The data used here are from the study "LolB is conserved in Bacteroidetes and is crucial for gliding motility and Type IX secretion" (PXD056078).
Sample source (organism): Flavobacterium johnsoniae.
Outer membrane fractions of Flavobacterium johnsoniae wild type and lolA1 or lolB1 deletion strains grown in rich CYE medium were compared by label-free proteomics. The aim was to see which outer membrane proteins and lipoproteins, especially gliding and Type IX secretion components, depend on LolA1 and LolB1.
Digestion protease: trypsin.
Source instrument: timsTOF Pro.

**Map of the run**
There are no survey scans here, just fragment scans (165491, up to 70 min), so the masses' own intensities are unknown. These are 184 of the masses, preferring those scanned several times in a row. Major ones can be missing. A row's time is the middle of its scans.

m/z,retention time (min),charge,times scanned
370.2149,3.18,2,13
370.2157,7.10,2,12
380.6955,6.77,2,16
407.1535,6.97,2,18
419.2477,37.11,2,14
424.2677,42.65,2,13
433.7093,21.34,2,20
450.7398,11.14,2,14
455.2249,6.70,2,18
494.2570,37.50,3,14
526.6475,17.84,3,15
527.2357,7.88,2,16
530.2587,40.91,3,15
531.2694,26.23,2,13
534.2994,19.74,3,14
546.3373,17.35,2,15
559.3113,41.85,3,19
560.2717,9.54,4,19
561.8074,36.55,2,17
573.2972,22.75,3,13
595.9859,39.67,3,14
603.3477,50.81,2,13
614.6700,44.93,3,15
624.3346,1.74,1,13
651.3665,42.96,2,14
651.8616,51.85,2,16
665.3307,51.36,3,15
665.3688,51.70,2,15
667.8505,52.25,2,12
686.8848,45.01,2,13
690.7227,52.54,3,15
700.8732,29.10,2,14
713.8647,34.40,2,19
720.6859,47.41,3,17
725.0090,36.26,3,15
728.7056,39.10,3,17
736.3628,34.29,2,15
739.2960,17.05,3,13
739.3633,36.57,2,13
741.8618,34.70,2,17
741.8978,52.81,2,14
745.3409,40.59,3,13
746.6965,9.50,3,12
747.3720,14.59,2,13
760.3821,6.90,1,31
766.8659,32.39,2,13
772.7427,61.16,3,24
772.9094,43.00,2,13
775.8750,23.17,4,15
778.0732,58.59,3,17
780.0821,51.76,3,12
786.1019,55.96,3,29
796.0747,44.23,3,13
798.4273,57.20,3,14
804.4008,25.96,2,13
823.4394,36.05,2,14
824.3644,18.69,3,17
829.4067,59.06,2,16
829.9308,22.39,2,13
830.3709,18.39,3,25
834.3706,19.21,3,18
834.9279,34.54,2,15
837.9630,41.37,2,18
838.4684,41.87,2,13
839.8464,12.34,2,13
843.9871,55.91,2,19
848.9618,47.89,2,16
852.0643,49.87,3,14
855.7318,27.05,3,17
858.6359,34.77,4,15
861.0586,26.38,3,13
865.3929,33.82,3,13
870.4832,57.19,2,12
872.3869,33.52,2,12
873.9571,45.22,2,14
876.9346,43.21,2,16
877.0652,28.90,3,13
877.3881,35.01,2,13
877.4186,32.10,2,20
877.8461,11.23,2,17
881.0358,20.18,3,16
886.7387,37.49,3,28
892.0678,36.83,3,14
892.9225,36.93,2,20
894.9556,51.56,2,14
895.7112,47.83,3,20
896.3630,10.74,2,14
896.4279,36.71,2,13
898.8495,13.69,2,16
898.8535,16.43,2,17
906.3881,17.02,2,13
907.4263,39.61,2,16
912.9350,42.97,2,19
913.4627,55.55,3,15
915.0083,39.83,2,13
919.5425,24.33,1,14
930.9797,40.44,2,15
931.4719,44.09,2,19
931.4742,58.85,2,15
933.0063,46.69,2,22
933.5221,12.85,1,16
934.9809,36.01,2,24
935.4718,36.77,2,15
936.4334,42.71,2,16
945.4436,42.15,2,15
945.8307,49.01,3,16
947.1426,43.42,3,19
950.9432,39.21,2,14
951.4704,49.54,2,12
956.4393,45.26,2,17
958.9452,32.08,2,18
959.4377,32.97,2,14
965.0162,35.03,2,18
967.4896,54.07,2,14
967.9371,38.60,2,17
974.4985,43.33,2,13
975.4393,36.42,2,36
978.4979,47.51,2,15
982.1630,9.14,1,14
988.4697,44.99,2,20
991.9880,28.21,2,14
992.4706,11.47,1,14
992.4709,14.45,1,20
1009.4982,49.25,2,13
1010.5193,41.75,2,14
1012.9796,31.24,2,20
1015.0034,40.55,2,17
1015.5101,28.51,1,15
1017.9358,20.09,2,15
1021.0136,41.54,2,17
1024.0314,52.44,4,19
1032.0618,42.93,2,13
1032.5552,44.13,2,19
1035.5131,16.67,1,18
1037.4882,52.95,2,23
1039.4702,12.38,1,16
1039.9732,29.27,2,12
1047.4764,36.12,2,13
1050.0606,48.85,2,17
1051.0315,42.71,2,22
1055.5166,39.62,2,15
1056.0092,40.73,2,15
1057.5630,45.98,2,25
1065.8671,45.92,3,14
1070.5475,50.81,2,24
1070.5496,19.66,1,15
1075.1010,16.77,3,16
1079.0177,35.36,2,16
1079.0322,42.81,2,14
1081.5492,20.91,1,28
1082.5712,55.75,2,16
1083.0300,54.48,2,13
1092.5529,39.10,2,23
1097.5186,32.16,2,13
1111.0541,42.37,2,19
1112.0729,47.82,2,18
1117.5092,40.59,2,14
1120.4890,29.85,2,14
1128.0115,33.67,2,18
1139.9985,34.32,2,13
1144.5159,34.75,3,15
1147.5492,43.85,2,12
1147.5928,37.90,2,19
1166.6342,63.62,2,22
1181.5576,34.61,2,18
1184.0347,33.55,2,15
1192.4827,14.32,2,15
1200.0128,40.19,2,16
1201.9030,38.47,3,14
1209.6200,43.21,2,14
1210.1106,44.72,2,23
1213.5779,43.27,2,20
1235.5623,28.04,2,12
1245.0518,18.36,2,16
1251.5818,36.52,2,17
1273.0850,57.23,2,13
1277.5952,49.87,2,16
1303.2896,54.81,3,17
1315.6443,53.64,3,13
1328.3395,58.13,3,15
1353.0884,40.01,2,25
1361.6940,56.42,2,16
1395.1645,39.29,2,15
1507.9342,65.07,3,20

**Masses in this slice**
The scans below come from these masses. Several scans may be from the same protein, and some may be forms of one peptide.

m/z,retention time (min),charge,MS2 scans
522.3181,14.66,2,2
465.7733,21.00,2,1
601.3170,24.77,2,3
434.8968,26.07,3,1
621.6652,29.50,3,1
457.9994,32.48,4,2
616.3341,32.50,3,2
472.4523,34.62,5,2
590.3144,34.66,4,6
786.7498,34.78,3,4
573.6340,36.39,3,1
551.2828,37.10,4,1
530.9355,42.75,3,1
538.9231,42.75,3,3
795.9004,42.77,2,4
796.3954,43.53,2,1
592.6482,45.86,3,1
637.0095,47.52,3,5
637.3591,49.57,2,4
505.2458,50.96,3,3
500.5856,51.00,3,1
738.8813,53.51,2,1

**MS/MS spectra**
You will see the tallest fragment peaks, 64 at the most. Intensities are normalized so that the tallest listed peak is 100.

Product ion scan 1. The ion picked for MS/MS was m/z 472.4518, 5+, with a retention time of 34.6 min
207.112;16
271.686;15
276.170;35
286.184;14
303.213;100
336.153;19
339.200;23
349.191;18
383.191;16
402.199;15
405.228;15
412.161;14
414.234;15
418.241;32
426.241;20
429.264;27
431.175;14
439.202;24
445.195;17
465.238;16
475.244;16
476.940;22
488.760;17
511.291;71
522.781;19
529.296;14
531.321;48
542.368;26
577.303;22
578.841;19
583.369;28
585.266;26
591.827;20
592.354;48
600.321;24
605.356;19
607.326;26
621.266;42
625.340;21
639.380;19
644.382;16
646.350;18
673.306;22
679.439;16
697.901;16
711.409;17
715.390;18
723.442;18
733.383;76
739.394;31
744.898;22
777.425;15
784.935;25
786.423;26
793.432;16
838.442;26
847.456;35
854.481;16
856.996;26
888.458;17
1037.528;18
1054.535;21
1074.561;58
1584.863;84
Match: TYAYFKPGIDKVEISDLDKR
Chance of being right: 0.90
Ion assignments: y2-NH3 (286.18), y2 (303.21), b3 (336.15), int(PGID) (383.19), int(GIDK) (414.23), y3 (418.24), int(SDLD) (431.18), int(EISD) (445.20), y4 (531.32), y5 (646.35), y6 (733.38), y15²⁺ (857.00), y9 (1074.56), y14 (1584.86)

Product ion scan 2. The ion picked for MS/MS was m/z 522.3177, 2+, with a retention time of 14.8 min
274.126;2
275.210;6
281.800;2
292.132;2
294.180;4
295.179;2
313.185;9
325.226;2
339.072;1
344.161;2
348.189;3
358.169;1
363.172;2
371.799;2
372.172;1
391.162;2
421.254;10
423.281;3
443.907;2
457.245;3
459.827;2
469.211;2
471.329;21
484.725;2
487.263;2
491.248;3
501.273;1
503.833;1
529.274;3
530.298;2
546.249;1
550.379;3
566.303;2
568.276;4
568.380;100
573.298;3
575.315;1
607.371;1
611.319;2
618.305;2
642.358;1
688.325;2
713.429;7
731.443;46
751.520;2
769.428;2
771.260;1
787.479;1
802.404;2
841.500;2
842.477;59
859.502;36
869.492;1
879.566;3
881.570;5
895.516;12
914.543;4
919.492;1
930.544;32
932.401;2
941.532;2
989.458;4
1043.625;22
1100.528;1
Match: LAQYPPVKK
Chance of being right: 0.99
Ion assignments: y2 (275.21), int(PPV) (294.18), b3-H2O (295.18), b3 (313.19), int(YPPV) (457.25), y4 (471.33), y5 (568.38), b5 (573.30), y6 (731.44), b7 (769.43), y7-NH3 (842.48), y7 (859.50), y8 (930.54), parent (1043.63)

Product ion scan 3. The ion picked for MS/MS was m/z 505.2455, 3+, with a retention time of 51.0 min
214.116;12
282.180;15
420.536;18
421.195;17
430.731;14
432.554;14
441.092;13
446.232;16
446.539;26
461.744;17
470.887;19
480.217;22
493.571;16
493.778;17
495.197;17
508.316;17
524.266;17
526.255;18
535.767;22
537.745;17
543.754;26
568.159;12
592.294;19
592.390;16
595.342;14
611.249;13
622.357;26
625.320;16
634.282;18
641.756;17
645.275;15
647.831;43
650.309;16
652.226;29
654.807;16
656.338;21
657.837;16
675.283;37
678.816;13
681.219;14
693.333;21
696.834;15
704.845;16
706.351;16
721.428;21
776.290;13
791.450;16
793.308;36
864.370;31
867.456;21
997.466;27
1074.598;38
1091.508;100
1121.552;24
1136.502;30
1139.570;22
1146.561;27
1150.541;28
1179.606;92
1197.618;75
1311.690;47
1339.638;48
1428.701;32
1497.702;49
Match: SDNPDLLVNIFTK plus a calcium ion in place of two protons (+37.947 Da), site not determined
Chance of being right: 0.40
Ion assignments: y4 (508.32), y5 (622.36), y11-NH3²⁺ (647.83), y11²⁺ (656.34), y12-H2O²⁺ (704.85), y6 (721.43), b7 (793.31), y10-H2O (1179.61), y10 (1197.62)

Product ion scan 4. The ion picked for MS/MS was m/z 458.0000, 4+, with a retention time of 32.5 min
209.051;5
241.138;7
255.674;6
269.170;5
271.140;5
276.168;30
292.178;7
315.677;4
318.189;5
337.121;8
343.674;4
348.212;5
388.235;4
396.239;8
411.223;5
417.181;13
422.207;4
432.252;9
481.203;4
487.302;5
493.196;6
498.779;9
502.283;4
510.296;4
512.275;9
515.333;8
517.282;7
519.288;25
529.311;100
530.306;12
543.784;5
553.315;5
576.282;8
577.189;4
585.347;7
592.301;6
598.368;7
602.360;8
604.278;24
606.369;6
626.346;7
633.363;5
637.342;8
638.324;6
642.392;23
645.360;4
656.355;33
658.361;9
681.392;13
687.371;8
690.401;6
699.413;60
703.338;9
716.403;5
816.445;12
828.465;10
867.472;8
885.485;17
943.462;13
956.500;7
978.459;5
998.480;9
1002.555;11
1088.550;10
Match: KKEMIWQGEGLGT[-18.0106]LTR
Chance of being right: 0.45
Other contenders: KKEMIWQGEGIGT[-18.0106]LTR (0.45)
Ion assignments for the leading candidate: y2 (276.17), y5-NH3 (512.28), b4 (517.28), y5 (529.31), y6 (642.39), y7 (699.41), b6 (816.45), y8 (828.47), y9-H2O (867.47), y9 (885.49)

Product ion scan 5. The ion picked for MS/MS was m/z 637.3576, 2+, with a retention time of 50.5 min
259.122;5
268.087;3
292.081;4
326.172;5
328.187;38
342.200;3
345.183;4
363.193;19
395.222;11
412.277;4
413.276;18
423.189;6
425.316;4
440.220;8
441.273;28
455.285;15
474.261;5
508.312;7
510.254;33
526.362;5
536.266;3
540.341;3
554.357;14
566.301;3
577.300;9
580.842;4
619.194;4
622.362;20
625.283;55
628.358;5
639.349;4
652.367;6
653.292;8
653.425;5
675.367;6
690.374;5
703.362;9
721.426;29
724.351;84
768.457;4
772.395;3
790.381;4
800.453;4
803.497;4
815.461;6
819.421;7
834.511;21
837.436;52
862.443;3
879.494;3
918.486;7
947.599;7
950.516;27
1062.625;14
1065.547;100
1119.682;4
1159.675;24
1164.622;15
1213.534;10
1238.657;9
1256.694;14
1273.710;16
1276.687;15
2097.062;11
Match: NPDLLVNIFTK
Chance of being right: 0.99
Ion assignments: y3 (395.22), b4-NH3 (423.19), b4 (440.22), y4 (508.31), b5-NH3 (536.27), y5 (622.36), parent-H2O²⁺ (628.36), b6 (652.37), y6 (721.43), y7 (834.51), b8 (879.49), y8 (947.60), y9 (1062.63), y10 (1159.68), parent (1273.71)

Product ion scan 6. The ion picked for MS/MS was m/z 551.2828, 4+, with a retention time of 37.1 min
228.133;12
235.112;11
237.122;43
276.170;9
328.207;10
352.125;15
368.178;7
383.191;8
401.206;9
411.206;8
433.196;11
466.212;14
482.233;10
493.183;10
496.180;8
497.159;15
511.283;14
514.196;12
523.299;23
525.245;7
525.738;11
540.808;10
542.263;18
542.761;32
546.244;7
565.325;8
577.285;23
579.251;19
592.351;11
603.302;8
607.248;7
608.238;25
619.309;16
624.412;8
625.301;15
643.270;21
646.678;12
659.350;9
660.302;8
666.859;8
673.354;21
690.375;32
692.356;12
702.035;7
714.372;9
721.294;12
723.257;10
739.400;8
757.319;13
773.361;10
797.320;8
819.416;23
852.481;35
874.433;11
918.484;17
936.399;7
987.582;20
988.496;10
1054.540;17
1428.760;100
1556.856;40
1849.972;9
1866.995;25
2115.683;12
Match: TYAYFKPGIDKVEISDLDK
Chance of being right: 0.90
Ion assignments: a2 (237.12), int(PGID) (383.19), y7-H2O²⁺ (401.21), y5 (577.29), y17³⁺ (646.68), y6 (690.38), y7 (819.42), y15²⁺ (852.48), y8 (918.48), y13 (1428.76), y14 (1556.86), y16-NH3 (1849.97), y16 (1867.00)

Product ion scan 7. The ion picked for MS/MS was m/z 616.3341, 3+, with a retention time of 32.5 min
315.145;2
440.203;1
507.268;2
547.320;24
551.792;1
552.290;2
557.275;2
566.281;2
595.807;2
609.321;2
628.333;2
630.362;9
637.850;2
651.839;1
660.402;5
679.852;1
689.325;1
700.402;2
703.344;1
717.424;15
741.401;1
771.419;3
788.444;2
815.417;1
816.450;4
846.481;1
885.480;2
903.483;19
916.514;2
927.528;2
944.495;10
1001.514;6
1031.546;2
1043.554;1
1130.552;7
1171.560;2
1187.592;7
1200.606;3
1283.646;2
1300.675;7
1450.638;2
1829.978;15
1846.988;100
Match: KKEMIWQGEGIGTLTR
Chance of being right: 0.65
Other contenders: KKEMIWQGEGLGTLTR (0.25)
Ion assignments for the leading candidate: int(WQ) (315.15), y10-H2O²⁺ (507.27), y5 (547.32), b9-NH3²⁺ (557.28), y11²⁺ (609.32), b5 (630.36), y6 (660.40), y7-NH3 (700.40), y7 (717.42), a6 (788.44), b6 (816.45), y8 (846.48), y9-H2O (885.48), y9 (903.48), b7 (944.50), b8 (1001.51), y10 (1031.55), b9 (1130.55), b10 (1187.59), y11-NH3 (1200.61), b11-NH3 (1283.65), b11 (1300.68), parent (1846.99)

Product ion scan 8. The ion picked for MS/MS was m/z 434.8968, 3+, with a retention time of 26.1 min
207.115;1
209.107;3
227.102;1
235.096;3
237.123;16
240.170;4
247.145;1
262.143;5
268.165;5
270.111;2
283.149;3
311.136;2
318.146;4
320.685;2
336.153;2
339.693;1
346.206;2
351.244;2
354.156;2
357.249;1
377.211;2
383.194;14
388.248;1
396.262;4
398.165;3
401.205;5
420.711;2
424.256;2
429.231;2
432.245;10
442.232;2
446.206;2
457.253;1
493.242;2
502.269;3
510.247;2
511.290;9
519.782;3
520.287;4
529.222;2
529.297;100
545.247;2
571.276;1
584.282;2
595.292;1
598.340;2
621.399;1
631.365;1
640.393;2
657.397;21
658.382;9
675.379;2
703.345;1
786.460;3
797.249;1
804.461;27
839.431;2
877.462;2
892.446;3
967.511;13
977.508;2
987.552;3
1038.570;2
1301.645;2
Match: TYAYFKPGIDK
Chance of being right: 0.99
Ion assignments: a2 (237.12), y2 (262.14), int(PGI) (268.17), int(YF) (311.14), b3-H2O (318.15), y6-NH3²⁺ (320.69), b3 (336.15), int(PGID) (383.19), int(KPGI) (396.26), y4 (432.25), y5-H2O (511.29), y9²⁺ (519.78), y9²⁺ isotope (520.29), y5 (529.30), y6 (657.40), y7-H2O (786.46), y7 (804.46), y8 (967.51), y9 (1038.57)

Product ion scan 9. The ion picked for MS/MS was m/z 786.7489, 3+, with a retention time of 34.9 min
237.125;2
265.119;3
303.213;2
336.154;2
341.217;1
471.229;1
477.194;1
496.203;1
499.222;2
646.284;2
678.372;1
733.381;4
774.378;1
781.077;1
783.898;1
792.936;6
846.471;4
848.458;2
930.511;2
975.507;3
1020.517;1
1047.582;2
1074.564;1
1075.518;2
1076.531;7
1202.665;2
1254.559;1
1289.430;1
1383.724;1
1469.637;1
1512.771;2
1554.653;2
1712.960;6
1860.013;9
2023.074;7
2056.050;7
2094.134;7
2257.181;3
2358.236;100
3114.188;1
The same neutral mass as scan 1, in a different charge state and at about the same time. Shared peaks include that scan's b3, y2, y6 and y9.
Match: TYAYFKPGIDKVEISDLDKR
Chance of being right: 0.99
Ion assignments: a2 (237.13), b2 (265.12), y2 (303.21), b3 (336.15), b4 (499.22), b5 (646.28), y6 (733.38), b6 (774.38), parent-NH3³⁺ (781.08), y14²⁺ (792.94), y7 (846.47), y15-NH3²⁺ (848.46), y16²⁺ (930.51), y8 (975.51), y9 (1074.56), y10 (1202.67), b12 (1383.72), b13 (1512.77), y15 (1712.96), y16 (1860.01), y17 (2023.07), b18 (2056.05), y18 (2094.13), y19 (2257.18), parent (2358.24)

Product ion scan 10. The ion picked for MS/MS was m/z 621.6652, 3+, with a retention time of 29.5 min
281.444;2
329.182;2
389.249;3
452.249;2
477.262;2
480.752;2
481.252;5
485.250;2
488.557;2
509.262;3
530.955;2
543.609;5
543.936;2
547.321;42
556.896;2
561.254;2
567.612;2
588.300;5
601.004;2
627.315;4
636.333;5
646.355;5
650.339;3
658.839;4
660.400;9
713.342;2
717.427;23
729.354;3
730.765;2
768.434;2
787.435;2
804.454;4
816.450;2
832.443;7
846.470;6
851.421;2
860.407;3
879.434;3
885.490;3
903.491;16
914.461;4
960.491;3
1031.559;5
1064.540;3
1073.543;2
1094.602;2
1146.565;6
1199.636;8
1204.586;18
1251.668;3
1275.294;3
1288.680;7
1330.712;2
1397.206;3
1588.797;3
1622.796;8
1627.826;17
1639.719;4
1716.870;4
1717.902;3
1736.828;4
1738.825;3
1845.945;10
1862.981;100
Match: KKEM[+15.9949]IWQGEGIGTLTR
Chance of being right: 0.70
Other contenders: KKEM[+15.9949]IWQGEGLGTLTR (0.30)
Ion assignments for the leading candidate: int(GIGT) (329.18), y3 (389.25), y9²⁺ (452.25), b7²⁺ (480.75), int(IWQG) (485.25), b8²⁺ (509.26), y5 (547.32), b5 (646.36), b11²⁺ (658.84), y6 (660.40), y7 (717.43), b13-NH3²⁺ (729.35), b6 (832.44), y8 (846.47), y9-H2O (885.49), y9 (903.49), b7 (960.49), y10 (1031.56), b9 (1146.57), y12 (1330.71), y14-H2O (1588.80), y15-H2O (1716.87), parent (1862.98)

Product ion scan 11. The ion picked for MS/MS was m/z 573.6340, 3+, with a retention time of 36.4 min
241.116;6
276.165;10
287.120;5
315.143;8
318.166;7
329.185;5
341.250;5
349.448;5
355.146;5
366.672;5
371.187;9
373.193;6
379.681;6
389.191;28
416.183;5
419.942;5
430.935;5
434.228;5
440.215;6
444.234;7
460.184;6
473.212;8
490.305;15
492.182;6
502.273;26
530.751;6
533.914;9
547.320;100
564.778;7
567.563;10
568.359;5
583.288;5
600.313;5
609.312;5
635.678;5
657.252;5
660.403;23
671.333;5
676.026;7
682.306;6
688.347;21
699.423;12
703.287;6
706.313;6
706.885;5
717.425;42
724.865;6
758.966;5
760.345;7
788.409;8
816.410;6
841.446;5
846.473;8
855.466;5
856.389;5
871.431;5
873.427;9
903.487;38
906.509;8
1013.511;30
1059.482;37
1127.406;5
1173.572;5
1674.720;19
Match: KEMIWQGEGIGTLTR
Chance of being right: 0.70
Other contenders: KEMIWQGEGLGTLTR (0.30)
Ion assignments for the leading candidate: b2-NH3 (241.12), y2 (276.17), int(WQ) (315.14), b3 (389.19), y4 (490.31), b4 (502.27), y5 (547.32), y11-H2O²⁺ (600.31), y11²⁺ (609.31), y6 (660.40), b5-NH3 (671.33), b5 (688.35), y7-H2O (699.42), y7 (717.43), a6 (788.41), b6 (816.41), y8 (846.47), b7-NH3 (856.39), b7 (873.43), y9 (903.49), b9 (1059.48)

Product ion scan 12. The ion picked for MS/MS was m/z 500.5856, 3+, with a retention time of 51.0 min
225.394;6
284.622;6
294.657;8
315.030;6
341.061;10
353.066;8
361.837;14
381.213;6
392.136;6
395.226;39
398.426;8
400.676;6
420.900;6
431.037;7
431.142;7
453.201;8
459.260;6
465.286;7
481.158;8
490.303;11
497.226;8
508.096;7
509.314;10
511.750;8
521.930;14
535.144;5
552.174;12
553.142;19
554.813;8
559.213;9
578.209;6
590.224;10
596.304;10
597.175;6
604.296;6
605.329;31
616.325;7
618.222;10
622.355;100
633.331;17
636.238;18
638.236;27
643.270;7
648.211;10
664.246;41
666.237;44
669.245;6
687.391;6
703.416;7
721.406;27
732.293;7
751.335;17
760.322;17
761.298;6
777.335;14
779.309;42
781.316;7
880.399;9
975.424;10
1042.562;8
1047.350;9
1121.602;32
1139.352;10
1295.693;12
Match: SDNPDLLVNIFTK, carrying an aluminium ion in place of three protons (+23.958 Da) at an undetermined site
Chance of being right: 0.90
Ion assignments: b3 (341.06), y3 (395.23), y8-H2O²⁺ (465.29), y4-H2O (490.30), b5-H2O (535.14), b5 (553.14), y5-NH3 (605.33), y5 (622.36), a6 (638.24), b6-H2O (648.21), b6 (666.24), y6-H2O (703.42), y6 (721.41), b7-H2O (761.30), b7 (779.31)

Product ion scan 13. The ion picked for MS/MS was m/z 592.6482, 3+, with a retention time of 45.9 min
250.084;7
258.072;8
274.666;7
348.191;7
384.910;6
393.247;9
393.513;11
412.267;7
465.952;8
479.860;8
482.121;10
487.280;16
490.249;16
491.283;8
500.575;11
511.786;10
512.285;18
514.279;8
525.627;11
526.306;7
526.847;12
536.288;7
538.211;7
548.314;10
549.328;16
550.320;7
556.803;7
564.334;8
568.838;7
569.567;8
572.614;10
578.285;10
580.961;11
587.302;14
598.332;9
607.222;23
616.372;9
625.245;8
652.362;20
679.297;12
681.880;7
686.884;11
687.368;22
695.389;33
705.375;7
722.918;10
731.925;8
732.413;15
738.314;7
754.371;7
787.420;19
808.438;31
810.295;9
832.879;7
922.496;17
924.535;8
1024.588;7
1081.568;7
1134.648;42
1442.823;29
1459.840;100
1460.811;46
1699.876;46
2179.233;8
Match: SDNPDLLVNIFTK[+57.0215]SR
Chance of being right: 0.40
Ion assignments: y4²⁺ (274.67), y5²⁺ (348.19), y12³⁺ (487.28), y4 (548.31), b6-NH3 (625.25), int(PDLLVN) (652.36), y11²⁺ (681.88), y5 (695.39), y7 (922.50), b10 (1081.57), y9 (1134.65), y12-NH3 (1442.82), y12 (1459.84)

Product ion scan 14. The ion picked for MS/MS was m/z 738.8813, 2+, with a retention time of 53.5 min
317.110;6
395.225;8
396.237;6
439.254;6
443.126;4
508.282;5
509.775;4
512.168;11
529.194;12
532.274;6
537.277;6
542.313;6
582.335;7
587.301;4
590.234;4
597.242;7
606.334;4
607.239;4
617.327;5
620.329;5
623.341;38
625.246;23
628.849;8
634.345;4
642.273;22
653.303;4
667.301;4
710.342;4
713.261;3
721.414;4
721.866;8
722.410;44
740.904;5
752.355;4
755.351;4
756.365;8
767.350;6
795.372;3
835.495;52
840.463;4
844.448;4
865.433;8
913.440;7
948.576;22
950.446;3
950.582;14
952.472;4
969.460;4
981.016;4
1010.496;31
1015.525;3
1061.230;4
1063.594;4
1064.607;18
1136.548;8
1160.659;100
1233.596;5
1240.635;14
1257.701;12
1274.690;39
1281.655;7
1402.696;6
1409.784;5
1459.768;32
Match: SDNPDLLVN[+0.9840]IFTK
Chance of being right: 0.98
Ion assignments: b3 (317.11), y3 (395.23), int(PDLL) (439.25), b5-NH3 (512.17), b5 (529.19), y5 (623.34), b6-NH3 (625.25), y11-H2O²⁺ (628.85), b6 (642.27), y6 (722.41), b7 (755.35), y7 (835.50), y8 (948.58), b9 (969.46), y9 (1063.59), y10 (1160.66), y11 (1274.69)

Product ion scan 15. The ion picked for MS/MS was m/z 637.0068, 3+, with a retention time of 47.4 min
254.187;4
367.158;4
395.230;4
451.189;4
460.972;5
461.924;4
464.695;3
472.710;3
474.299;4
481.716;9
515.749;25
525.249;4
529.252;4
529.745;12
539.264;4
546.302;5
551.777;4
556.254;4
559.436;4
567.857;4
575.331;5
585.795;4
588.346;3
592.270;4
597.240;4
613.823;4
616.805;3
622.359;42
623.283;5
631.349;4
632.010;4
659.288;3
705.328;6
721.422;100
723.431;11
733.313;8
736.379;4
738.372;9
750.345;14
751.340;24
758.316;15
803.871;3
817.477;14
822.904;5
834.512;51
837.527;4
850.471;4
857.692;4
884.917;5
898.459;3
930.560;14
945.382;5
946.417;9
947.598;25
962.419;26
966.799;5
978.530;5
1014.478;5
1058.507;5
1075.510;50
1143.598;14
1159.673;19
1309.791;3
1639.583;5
Compared with scan 5, this peptide measures about 635.30 Da heavier. Recurring here: scan 5's y3, y5, y6, y7, y8 and y10. Moved by the same mass: that scan's b4 to 1075.51 (b10 here).
Match: GFTKSDNPDLLVNIFTK
Chance of being right: 0.90
Ion assignments: b7-NH3²⁺ (367.16), y3 (395.23), b9-H2O²⁺ (472.71), y8²⁺ (474.30), b9²⁺ (481.72), b10-H2O²⁺ (529.25), b10-NH3²⁺ (529.75), b11-H2O²⁺ (585.80), y5 (622.36), y6 (721.42), b7-NH3 (733.31), b7 (750.35), y7-NH3 (817.48), y7 (834.51), y8-NH3 (930.56), y8 (947.60), b9 (962.42), b10 (1075.51), y10 (1159.67)

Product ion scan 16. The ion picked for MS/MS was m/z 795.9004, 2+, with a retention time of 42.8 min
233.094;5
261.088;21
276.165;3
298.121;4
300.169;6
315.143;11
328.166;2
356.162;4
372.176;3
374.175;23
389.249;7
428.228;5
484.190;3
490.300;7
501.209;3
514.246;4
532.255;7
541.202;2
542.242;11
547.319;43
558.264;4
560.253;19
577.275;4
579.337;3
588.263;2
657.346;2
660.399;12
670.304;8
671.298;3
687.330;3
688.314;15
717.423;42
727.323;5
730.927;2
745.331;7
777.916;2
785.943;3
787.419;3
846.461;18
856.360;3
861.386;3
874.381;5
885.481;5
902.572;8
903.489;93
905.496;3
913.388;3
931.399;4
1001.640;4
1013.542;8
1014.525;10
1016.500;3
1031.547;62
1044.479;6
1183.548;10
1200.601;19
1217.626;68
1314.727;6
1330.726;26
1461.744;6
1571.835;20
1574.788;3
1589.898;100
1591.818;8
Match: EMIWQGEGIGTLTR
Chance of being right: 0.70
Other contenders: EMIWQGEGLGTLTR (0.30)
Ion assignments for the leading candidate: a2 (233.09), b2 (261.09), y2 (276.17), int(IW) (300.17), int(WQ) (315.14), b3-H2O (356.16), b3 (374.18), y3 (389.25), int(IWQ) (428.23), y4 (490.30), int(WQGE) (501.21), a4 (532.26), b4-H2O (542.24), y5 (547.32), b4 (560.25), y12-NH3²⁺ (657.35), y6 (660.40), b5-H2O (670.30), b5-NH3 (671.30), b5 (688.31), y7 (717.42), b6-H2O (727.32), b6 (745.33), y8 (846.46), b7-H2O (856.36), b7 (874.38), y9-H2O (885.48), y9 (903.49), b8-H2O (913.39), b8 (931.40), y10-H2O (1013.54), y10-NH3 (1014.53), y10 (1031.55), b9 (1044.48), y11-NH3 (1200.60), y11 (1217.63), y12 (1330.73), y13 (1461.74)
Another precursor seems to contribute: EKNSEVPIIFLTAK (2+), giving b5 (588.26), b6 (687.33), y8 (902.57), y9 (1001.64)

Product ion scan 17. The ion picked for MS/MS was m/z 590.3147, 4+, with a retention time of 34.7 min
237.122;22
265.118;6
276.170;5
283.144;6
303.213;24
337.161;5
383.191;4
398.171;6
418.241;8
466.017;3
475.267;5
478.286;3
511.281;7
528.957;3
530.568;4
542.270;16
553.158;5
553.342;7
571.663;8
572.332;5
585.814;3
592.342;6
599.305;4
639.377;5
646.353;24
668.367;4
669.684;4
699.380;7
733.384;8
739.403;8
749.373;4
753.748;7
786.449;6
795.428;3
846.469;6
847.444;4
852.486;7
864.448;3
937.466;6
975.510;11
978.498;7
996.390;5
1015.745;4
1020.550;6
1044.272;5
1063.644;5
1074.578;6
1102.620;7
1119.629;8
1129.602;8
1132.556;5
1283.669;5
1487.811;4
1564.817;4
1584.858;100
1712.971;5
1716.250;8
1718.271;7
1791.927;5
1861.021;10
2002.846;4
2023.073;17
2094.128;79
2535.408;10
Same neutral mass as scan 9, at another charge and at about the same time. Recurring here: scan 9's y2, y6, y7, y8, y9, y15, y17 and y18.
Match: TYAYFKPGIDKVEISDLDKR
Chance of being right: 0.99
Ion assignments: a2 (237.12), b2 (265.12), int(FK) (276.17), y2 (303.21), int(PGID) (383.19), int(YAY) (398.17), y3 (418.24), y14³⁺ (528.96), y15³⁺ (571.66), parent-H2O⁴⁺ (585.81), y5 (646.35), y6 (733.38), y7 (846.47), y8 (975.51), y9 (1074.58), y13 (1487.81), y14 (1584.86), y15 (1712.97), y17 (2023.07), y18 (2094.13)

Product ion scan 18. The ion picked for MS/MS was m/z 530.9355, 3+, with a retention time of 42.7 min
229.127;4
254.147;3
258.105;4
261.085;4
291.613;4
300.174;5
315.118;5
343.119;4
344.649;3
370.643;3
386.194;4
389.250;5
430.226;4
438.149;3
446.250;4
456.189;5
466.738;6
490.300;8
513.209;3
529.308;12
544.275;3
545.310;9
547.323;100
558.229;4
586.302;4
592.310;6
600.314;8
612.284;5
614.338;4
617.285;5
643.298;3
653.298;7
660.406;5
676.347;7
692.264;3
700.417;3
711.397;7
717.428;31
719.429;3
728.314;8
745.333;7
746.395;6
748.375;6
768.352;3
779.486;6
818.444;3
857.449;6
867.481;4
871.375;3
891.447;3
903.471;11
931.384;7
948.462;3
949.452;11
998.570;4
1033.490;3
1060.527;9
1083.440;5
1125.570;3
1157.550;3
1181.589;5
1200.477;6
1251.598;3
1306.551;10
Match: EMIWQGEGIGTLTR
Chance of being right: 0.65
Other contenders: EMIWQGEGLGTLTR (0.25)
Ion assignments for the leading candidate: int(IW) (300.17), y3 (389.25), y4 (490.30), y5-H2O (529.31), y5 (547.32), y11-H2O²⁺ (600.31), y6 (660.41), y7 (717.43), b6-NH3 (728.31), b6 (745.33)

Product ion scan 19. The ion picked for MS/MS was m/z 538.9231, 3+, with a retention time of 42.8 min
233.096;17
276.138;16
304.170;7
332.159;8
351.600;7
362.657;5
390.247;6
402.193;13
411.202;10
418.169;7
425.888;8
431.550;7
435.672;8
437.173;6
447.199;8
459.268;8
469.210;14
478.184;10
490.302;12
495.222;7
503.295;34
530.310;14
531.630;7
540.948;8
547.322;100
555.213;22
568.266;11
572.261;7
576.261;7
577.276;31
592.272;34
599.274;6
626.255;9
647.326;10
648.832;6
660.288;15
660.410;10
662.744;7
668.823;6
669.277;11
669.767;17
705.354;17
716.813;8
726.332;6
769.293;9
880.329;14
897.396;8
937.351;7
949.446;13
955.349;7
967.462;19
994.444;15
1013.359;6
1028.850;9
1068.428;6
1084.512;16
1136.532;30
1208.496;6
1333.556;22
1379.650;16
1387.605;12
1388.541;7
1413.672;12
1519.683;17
Match: EMIWQGEGLGTLTR + an aluminium ion in place of three protons (+23.958 Da) (site open)
Chance of being right: 0.20
Other contenders: EMIWQGEGIGTLTR with an aluminium ion in place of three protons (+23.958 Da) (unlocalised) (0.20)
Ion assignments for the leading candidate: y4 (490.30), y5 (547.32), y6 (660.41), b6 (769.29), b7-H2O (880.33), b8-H2O (937.35), b8 (955.35), b9 (1068.43), b11-H2O (1208.50)

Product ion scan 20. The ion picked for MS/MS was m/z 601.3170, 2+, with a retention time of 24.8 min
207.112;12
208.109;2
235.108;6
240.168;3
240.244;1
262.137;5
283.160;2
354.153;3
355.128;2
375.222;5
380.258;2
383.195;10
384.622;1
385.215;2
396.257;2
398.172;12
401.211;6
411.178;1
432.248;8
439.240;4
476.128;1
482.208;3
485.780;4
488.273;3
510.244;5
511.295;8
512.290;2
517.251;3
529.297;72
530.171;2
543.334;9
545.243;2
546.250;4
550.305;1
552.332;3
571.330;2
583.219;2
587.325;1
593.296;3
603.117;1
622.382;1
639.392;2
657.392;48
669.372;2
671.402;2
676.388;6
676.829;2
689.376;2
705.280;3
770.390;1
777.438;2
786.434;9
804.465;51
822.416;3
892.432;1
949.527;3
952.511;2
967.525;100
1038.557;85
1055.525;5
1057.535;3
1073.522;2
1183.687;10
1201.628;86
Relative to scan 8, the neutral mass is about 101.05 Da lighter. Shared peaks include scan 8's y2, y4, y5, y6, y7, y8 and y9. Shifted by that mass: that scan's b3 to 235.11 (b2 here).
Match: YAYFKPGIDK
Chance of being right: 0.99
Ion assignments: a2 (207.11), b2 (235.11), y2 (262.14), y3 (375.22), int(PGID) (383.20), b3 (398.17), y4 (432.25), y5-H2O (511.30), y5 (529.30), b4 (545.24), y6-H2O (639.39), y6 (657.39), b6 (770.39), y7 (804.47), y8-H2O (949.53), y8 (967.53), y9 (1038.56), b9 (1055.53), parent (1201.63)

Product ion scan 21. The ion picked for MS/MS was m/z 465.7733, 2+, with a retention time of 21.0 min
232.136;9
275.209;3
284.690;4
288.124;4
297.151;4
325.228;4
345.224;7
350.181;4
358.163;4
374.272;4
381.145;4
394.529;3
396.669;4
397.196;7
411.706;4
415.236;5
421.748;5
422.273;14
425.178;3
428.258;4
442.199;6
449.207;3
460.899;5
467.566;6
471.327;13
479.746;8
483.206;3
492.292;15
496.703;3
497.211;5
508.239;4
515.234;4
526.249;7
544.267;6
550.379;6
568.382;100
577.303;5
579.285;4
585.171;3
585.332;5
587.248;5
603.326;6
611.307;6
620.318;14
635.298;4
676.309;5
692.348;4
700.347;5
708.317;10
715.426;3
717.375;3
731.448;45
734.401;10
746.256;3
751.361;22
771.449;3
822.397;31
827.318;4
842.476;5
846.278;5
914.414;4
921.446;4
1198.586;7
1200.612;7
Compared with scan 2, this peptide measures about 113.09 Da lighter. The peaks in common include that scan's y2, y4, y5 and y6.
Match: AQYPPVKK
Chance of being right: 0.99
Ion assignments: y2 (275.21), y5²⁺ (284.69), y3 (374.27), y7-NH3²⁺ (421.75), int(PPVK) (422.27), y4 (471.33), y5 (568.38), y6 (731.45), y7-NH3 (842.48)

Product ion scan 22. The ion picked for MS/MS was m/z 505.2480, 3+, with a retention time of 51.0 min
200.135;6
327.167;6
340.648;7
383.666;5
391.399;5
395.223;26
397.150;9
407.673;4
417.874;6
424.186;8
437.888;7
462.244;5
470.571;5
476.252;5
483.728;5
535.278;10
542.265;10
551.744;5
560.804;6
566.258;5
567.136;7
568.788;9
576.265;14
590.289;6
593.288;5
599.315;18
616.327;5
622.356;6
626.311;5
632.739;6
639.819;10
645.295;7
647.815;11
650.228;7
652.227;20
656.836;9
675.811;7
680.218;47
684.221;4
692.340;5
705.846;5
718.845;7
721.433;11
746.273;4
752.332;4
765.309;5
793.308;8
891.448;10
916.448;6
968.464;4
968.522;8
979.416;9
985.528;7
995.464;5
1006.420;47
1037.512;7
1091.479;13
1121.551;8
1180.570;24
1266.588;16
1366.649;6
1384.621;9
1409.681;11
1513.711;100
Relative to scan 12, this peptide measures about 13.99 Da heavier. The peaks in common include scan 12's y3 and y5. Shifted by that mass: scan 12's b5 to 567.14, b6 to 680.22, b7 to 793.31.
Match: SDNPDLLVNIFTK plus a potassium ion in place of a proton (+37.956 Da), site not determined
Chance of being right: 0.90
Ion assignments: y3 (395.22), int(NIFT) (476.25), b5 (567.14), y10²⁺ (599.32), y5 (622.36), y11-NH3²⁺ (647.82), a6 (652.23), b6 (680.22), y6 (721.43), a7 (765.31), b7 (793.31), b9 (1006.42), b11 (1266.59), y12-NH3 (1409.68)

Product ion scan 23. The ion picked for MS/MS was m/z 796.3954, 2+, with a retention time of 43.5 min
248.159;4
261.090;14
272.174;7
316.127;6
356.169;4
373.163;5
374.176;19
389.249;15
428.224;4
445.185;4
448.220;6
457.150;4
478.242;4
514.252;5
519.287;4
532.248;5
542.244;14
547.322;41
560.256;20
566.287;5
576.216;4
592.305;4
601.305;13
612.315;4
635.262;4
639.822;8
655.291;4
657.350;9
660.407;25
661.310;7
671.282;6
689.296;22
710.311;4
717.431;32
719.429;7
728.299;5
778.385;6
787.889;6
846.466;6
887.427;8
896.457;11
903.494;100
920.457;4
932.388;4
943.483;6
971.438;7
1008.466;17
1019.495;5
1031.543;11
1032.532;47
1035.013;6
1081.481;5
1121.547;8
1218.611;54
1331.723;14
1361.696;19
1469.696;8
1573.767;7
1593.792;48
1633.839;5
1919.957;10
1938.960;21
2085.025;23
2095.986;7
Match: EMIWQ[+0.9840]GEGLGTLTR
Chance of being right: 0.50
Other contenders: EMIWQ[+0.9840]GEGIGTLTR (0.50)
Ion assignments for the leading candidate: b2 (261.09), b3-H2O (356.17), b3 (374.18), y3 (389.25), b4-H2O (542.24), y5 (547.32), b4 (560.26), y11-NH3²⁺ (601.31), y12-H2O²⁺ (657.35), y6 (660.41), b5-H2O (671.28), b5 (689.30), y7 (717.43), b6-H2O (728.30), parent-NH3²⁺ (787.89), y8 (846.47), y9 (903.49), b8 (932.39), y10 (1032.53), y11 (1218.61)

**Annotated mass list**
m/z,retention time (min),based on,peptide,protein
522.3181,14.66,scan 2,LAQYPPVKK,DUF4136 domain-containing protein (A0A1M6S526)
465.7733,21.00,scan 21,AQYPPVKK,DUF4136 domain-containing protein (A0A1M6S526)
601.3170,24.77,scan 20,YAYFKPGIDK,DUF4136 domain-containing protein (A0A1M6S526)
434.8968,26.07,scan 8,TYAYFKPGIDK,DUF4136 domain-containing protein (A0A1M6S526)
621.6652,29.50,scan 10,KKEM[+15.9949]IWQGEGIGTLTR (I or L uncertain),DUF4136 domain-containing protein (A0A1M6S526)
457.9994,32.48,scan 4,KKEMIWQGEGLGT[-18.0106]LTR (I or L uncertain),DUF4136 domain-containing protein (A0A1M6S526)
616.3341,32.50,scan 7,KKEMIWQGEGIGTLTR (I or L uncertain),DUF4136 domain-containing protein (A0A1M6S526)
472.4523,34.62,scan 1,TYAYFKPGIDKVEISDLDKR,DUF4136 domain-containing protein (A0A1M6S526)
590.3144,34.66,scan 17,TYAYFKPGIDKVEISDLDKR,DUF4136 domain-containing protein (A0A1M6S526)
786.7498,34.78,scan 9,TYAYFKPGIDKVEISDLDKR,DUF4136 domain-containing protein (A0A1M6S526)
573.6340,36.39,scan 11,KEMIWQGEGIGTLTR (I or L uncertain),DUF4136 domain-containing protein (A0A1M6S526)
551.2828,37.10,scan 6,TYAYFKPGIDKVEISDLDK,DUF4136 domain-containing protein (A0A1M6S526)
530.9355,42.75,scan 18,EMIWQGEGIGTLTR (I or L uncertain),DUF4136 domain-containing protein (A0A1M6S526)
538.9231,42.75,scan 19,EMIWQGEGLGTLTR with an aluminium ion in place of three protons (+23.958 Da) (unlocalised) (only a guess),"DUF4136 domain-containing protein (A0A1M6S526), if the peptide is right"
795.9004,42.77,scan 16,EMIWQGEGIGTLTR (I or L uncertain),DUF4136 domain-containing protein (A0A1M6S526)
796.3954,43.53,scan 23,EMIWQ[+0.9840]GEGLGTLTR (I or L uncertain),DUF4136 domain-containing protein (A0A1M6S526)
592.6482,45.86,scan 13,SDNPDLLVNIFTK[+57.0215]SR (only a guess),"DUF4136 domain-containing protein (A0A1M6S526), if the peptide is right"
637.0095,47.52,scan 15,GFTKSDNPDLLVNIFTK,DUF4136 domain-containing protein (A0A1M6S526)
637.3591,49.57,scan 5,NPDLLVNIFTK,DUF4136 domain-containing protein (A0A1M6S526)
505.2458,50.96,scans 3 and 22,SDNPDLLVNIFTK with a potassium ion in place of a proton (+37.956 Da) (unlocalised),DUF4136 domain-containing protein (A0A1M6S526)
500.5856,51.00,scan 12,SDNPDLLVNIFTK with an aluminium ion in place of three protons (+23.958 Da); the site is not settled,DUF4136 domain-containing protein (A0A1M6S526)
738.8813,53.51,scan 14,SDNPDLLVN[+0.9840]IFTK,DUF4136 domain-containing protein (A0A1M6S526)

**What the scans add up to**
- Scans 1, 2, 4, 5, 6, 7, 8, 9, 10, 11, 12, 14, 15, 16, 17, 18, 20, 21, 22 and 23: 14 peptides of DUF4136 domain-containing protein (SAMN05444388_11386, A0A1M6S526). These scans cover residues 38-57, 71-87, 138-153 and 170-178 of its 178 residues. Scans 3, 13 and 19 may belong here too.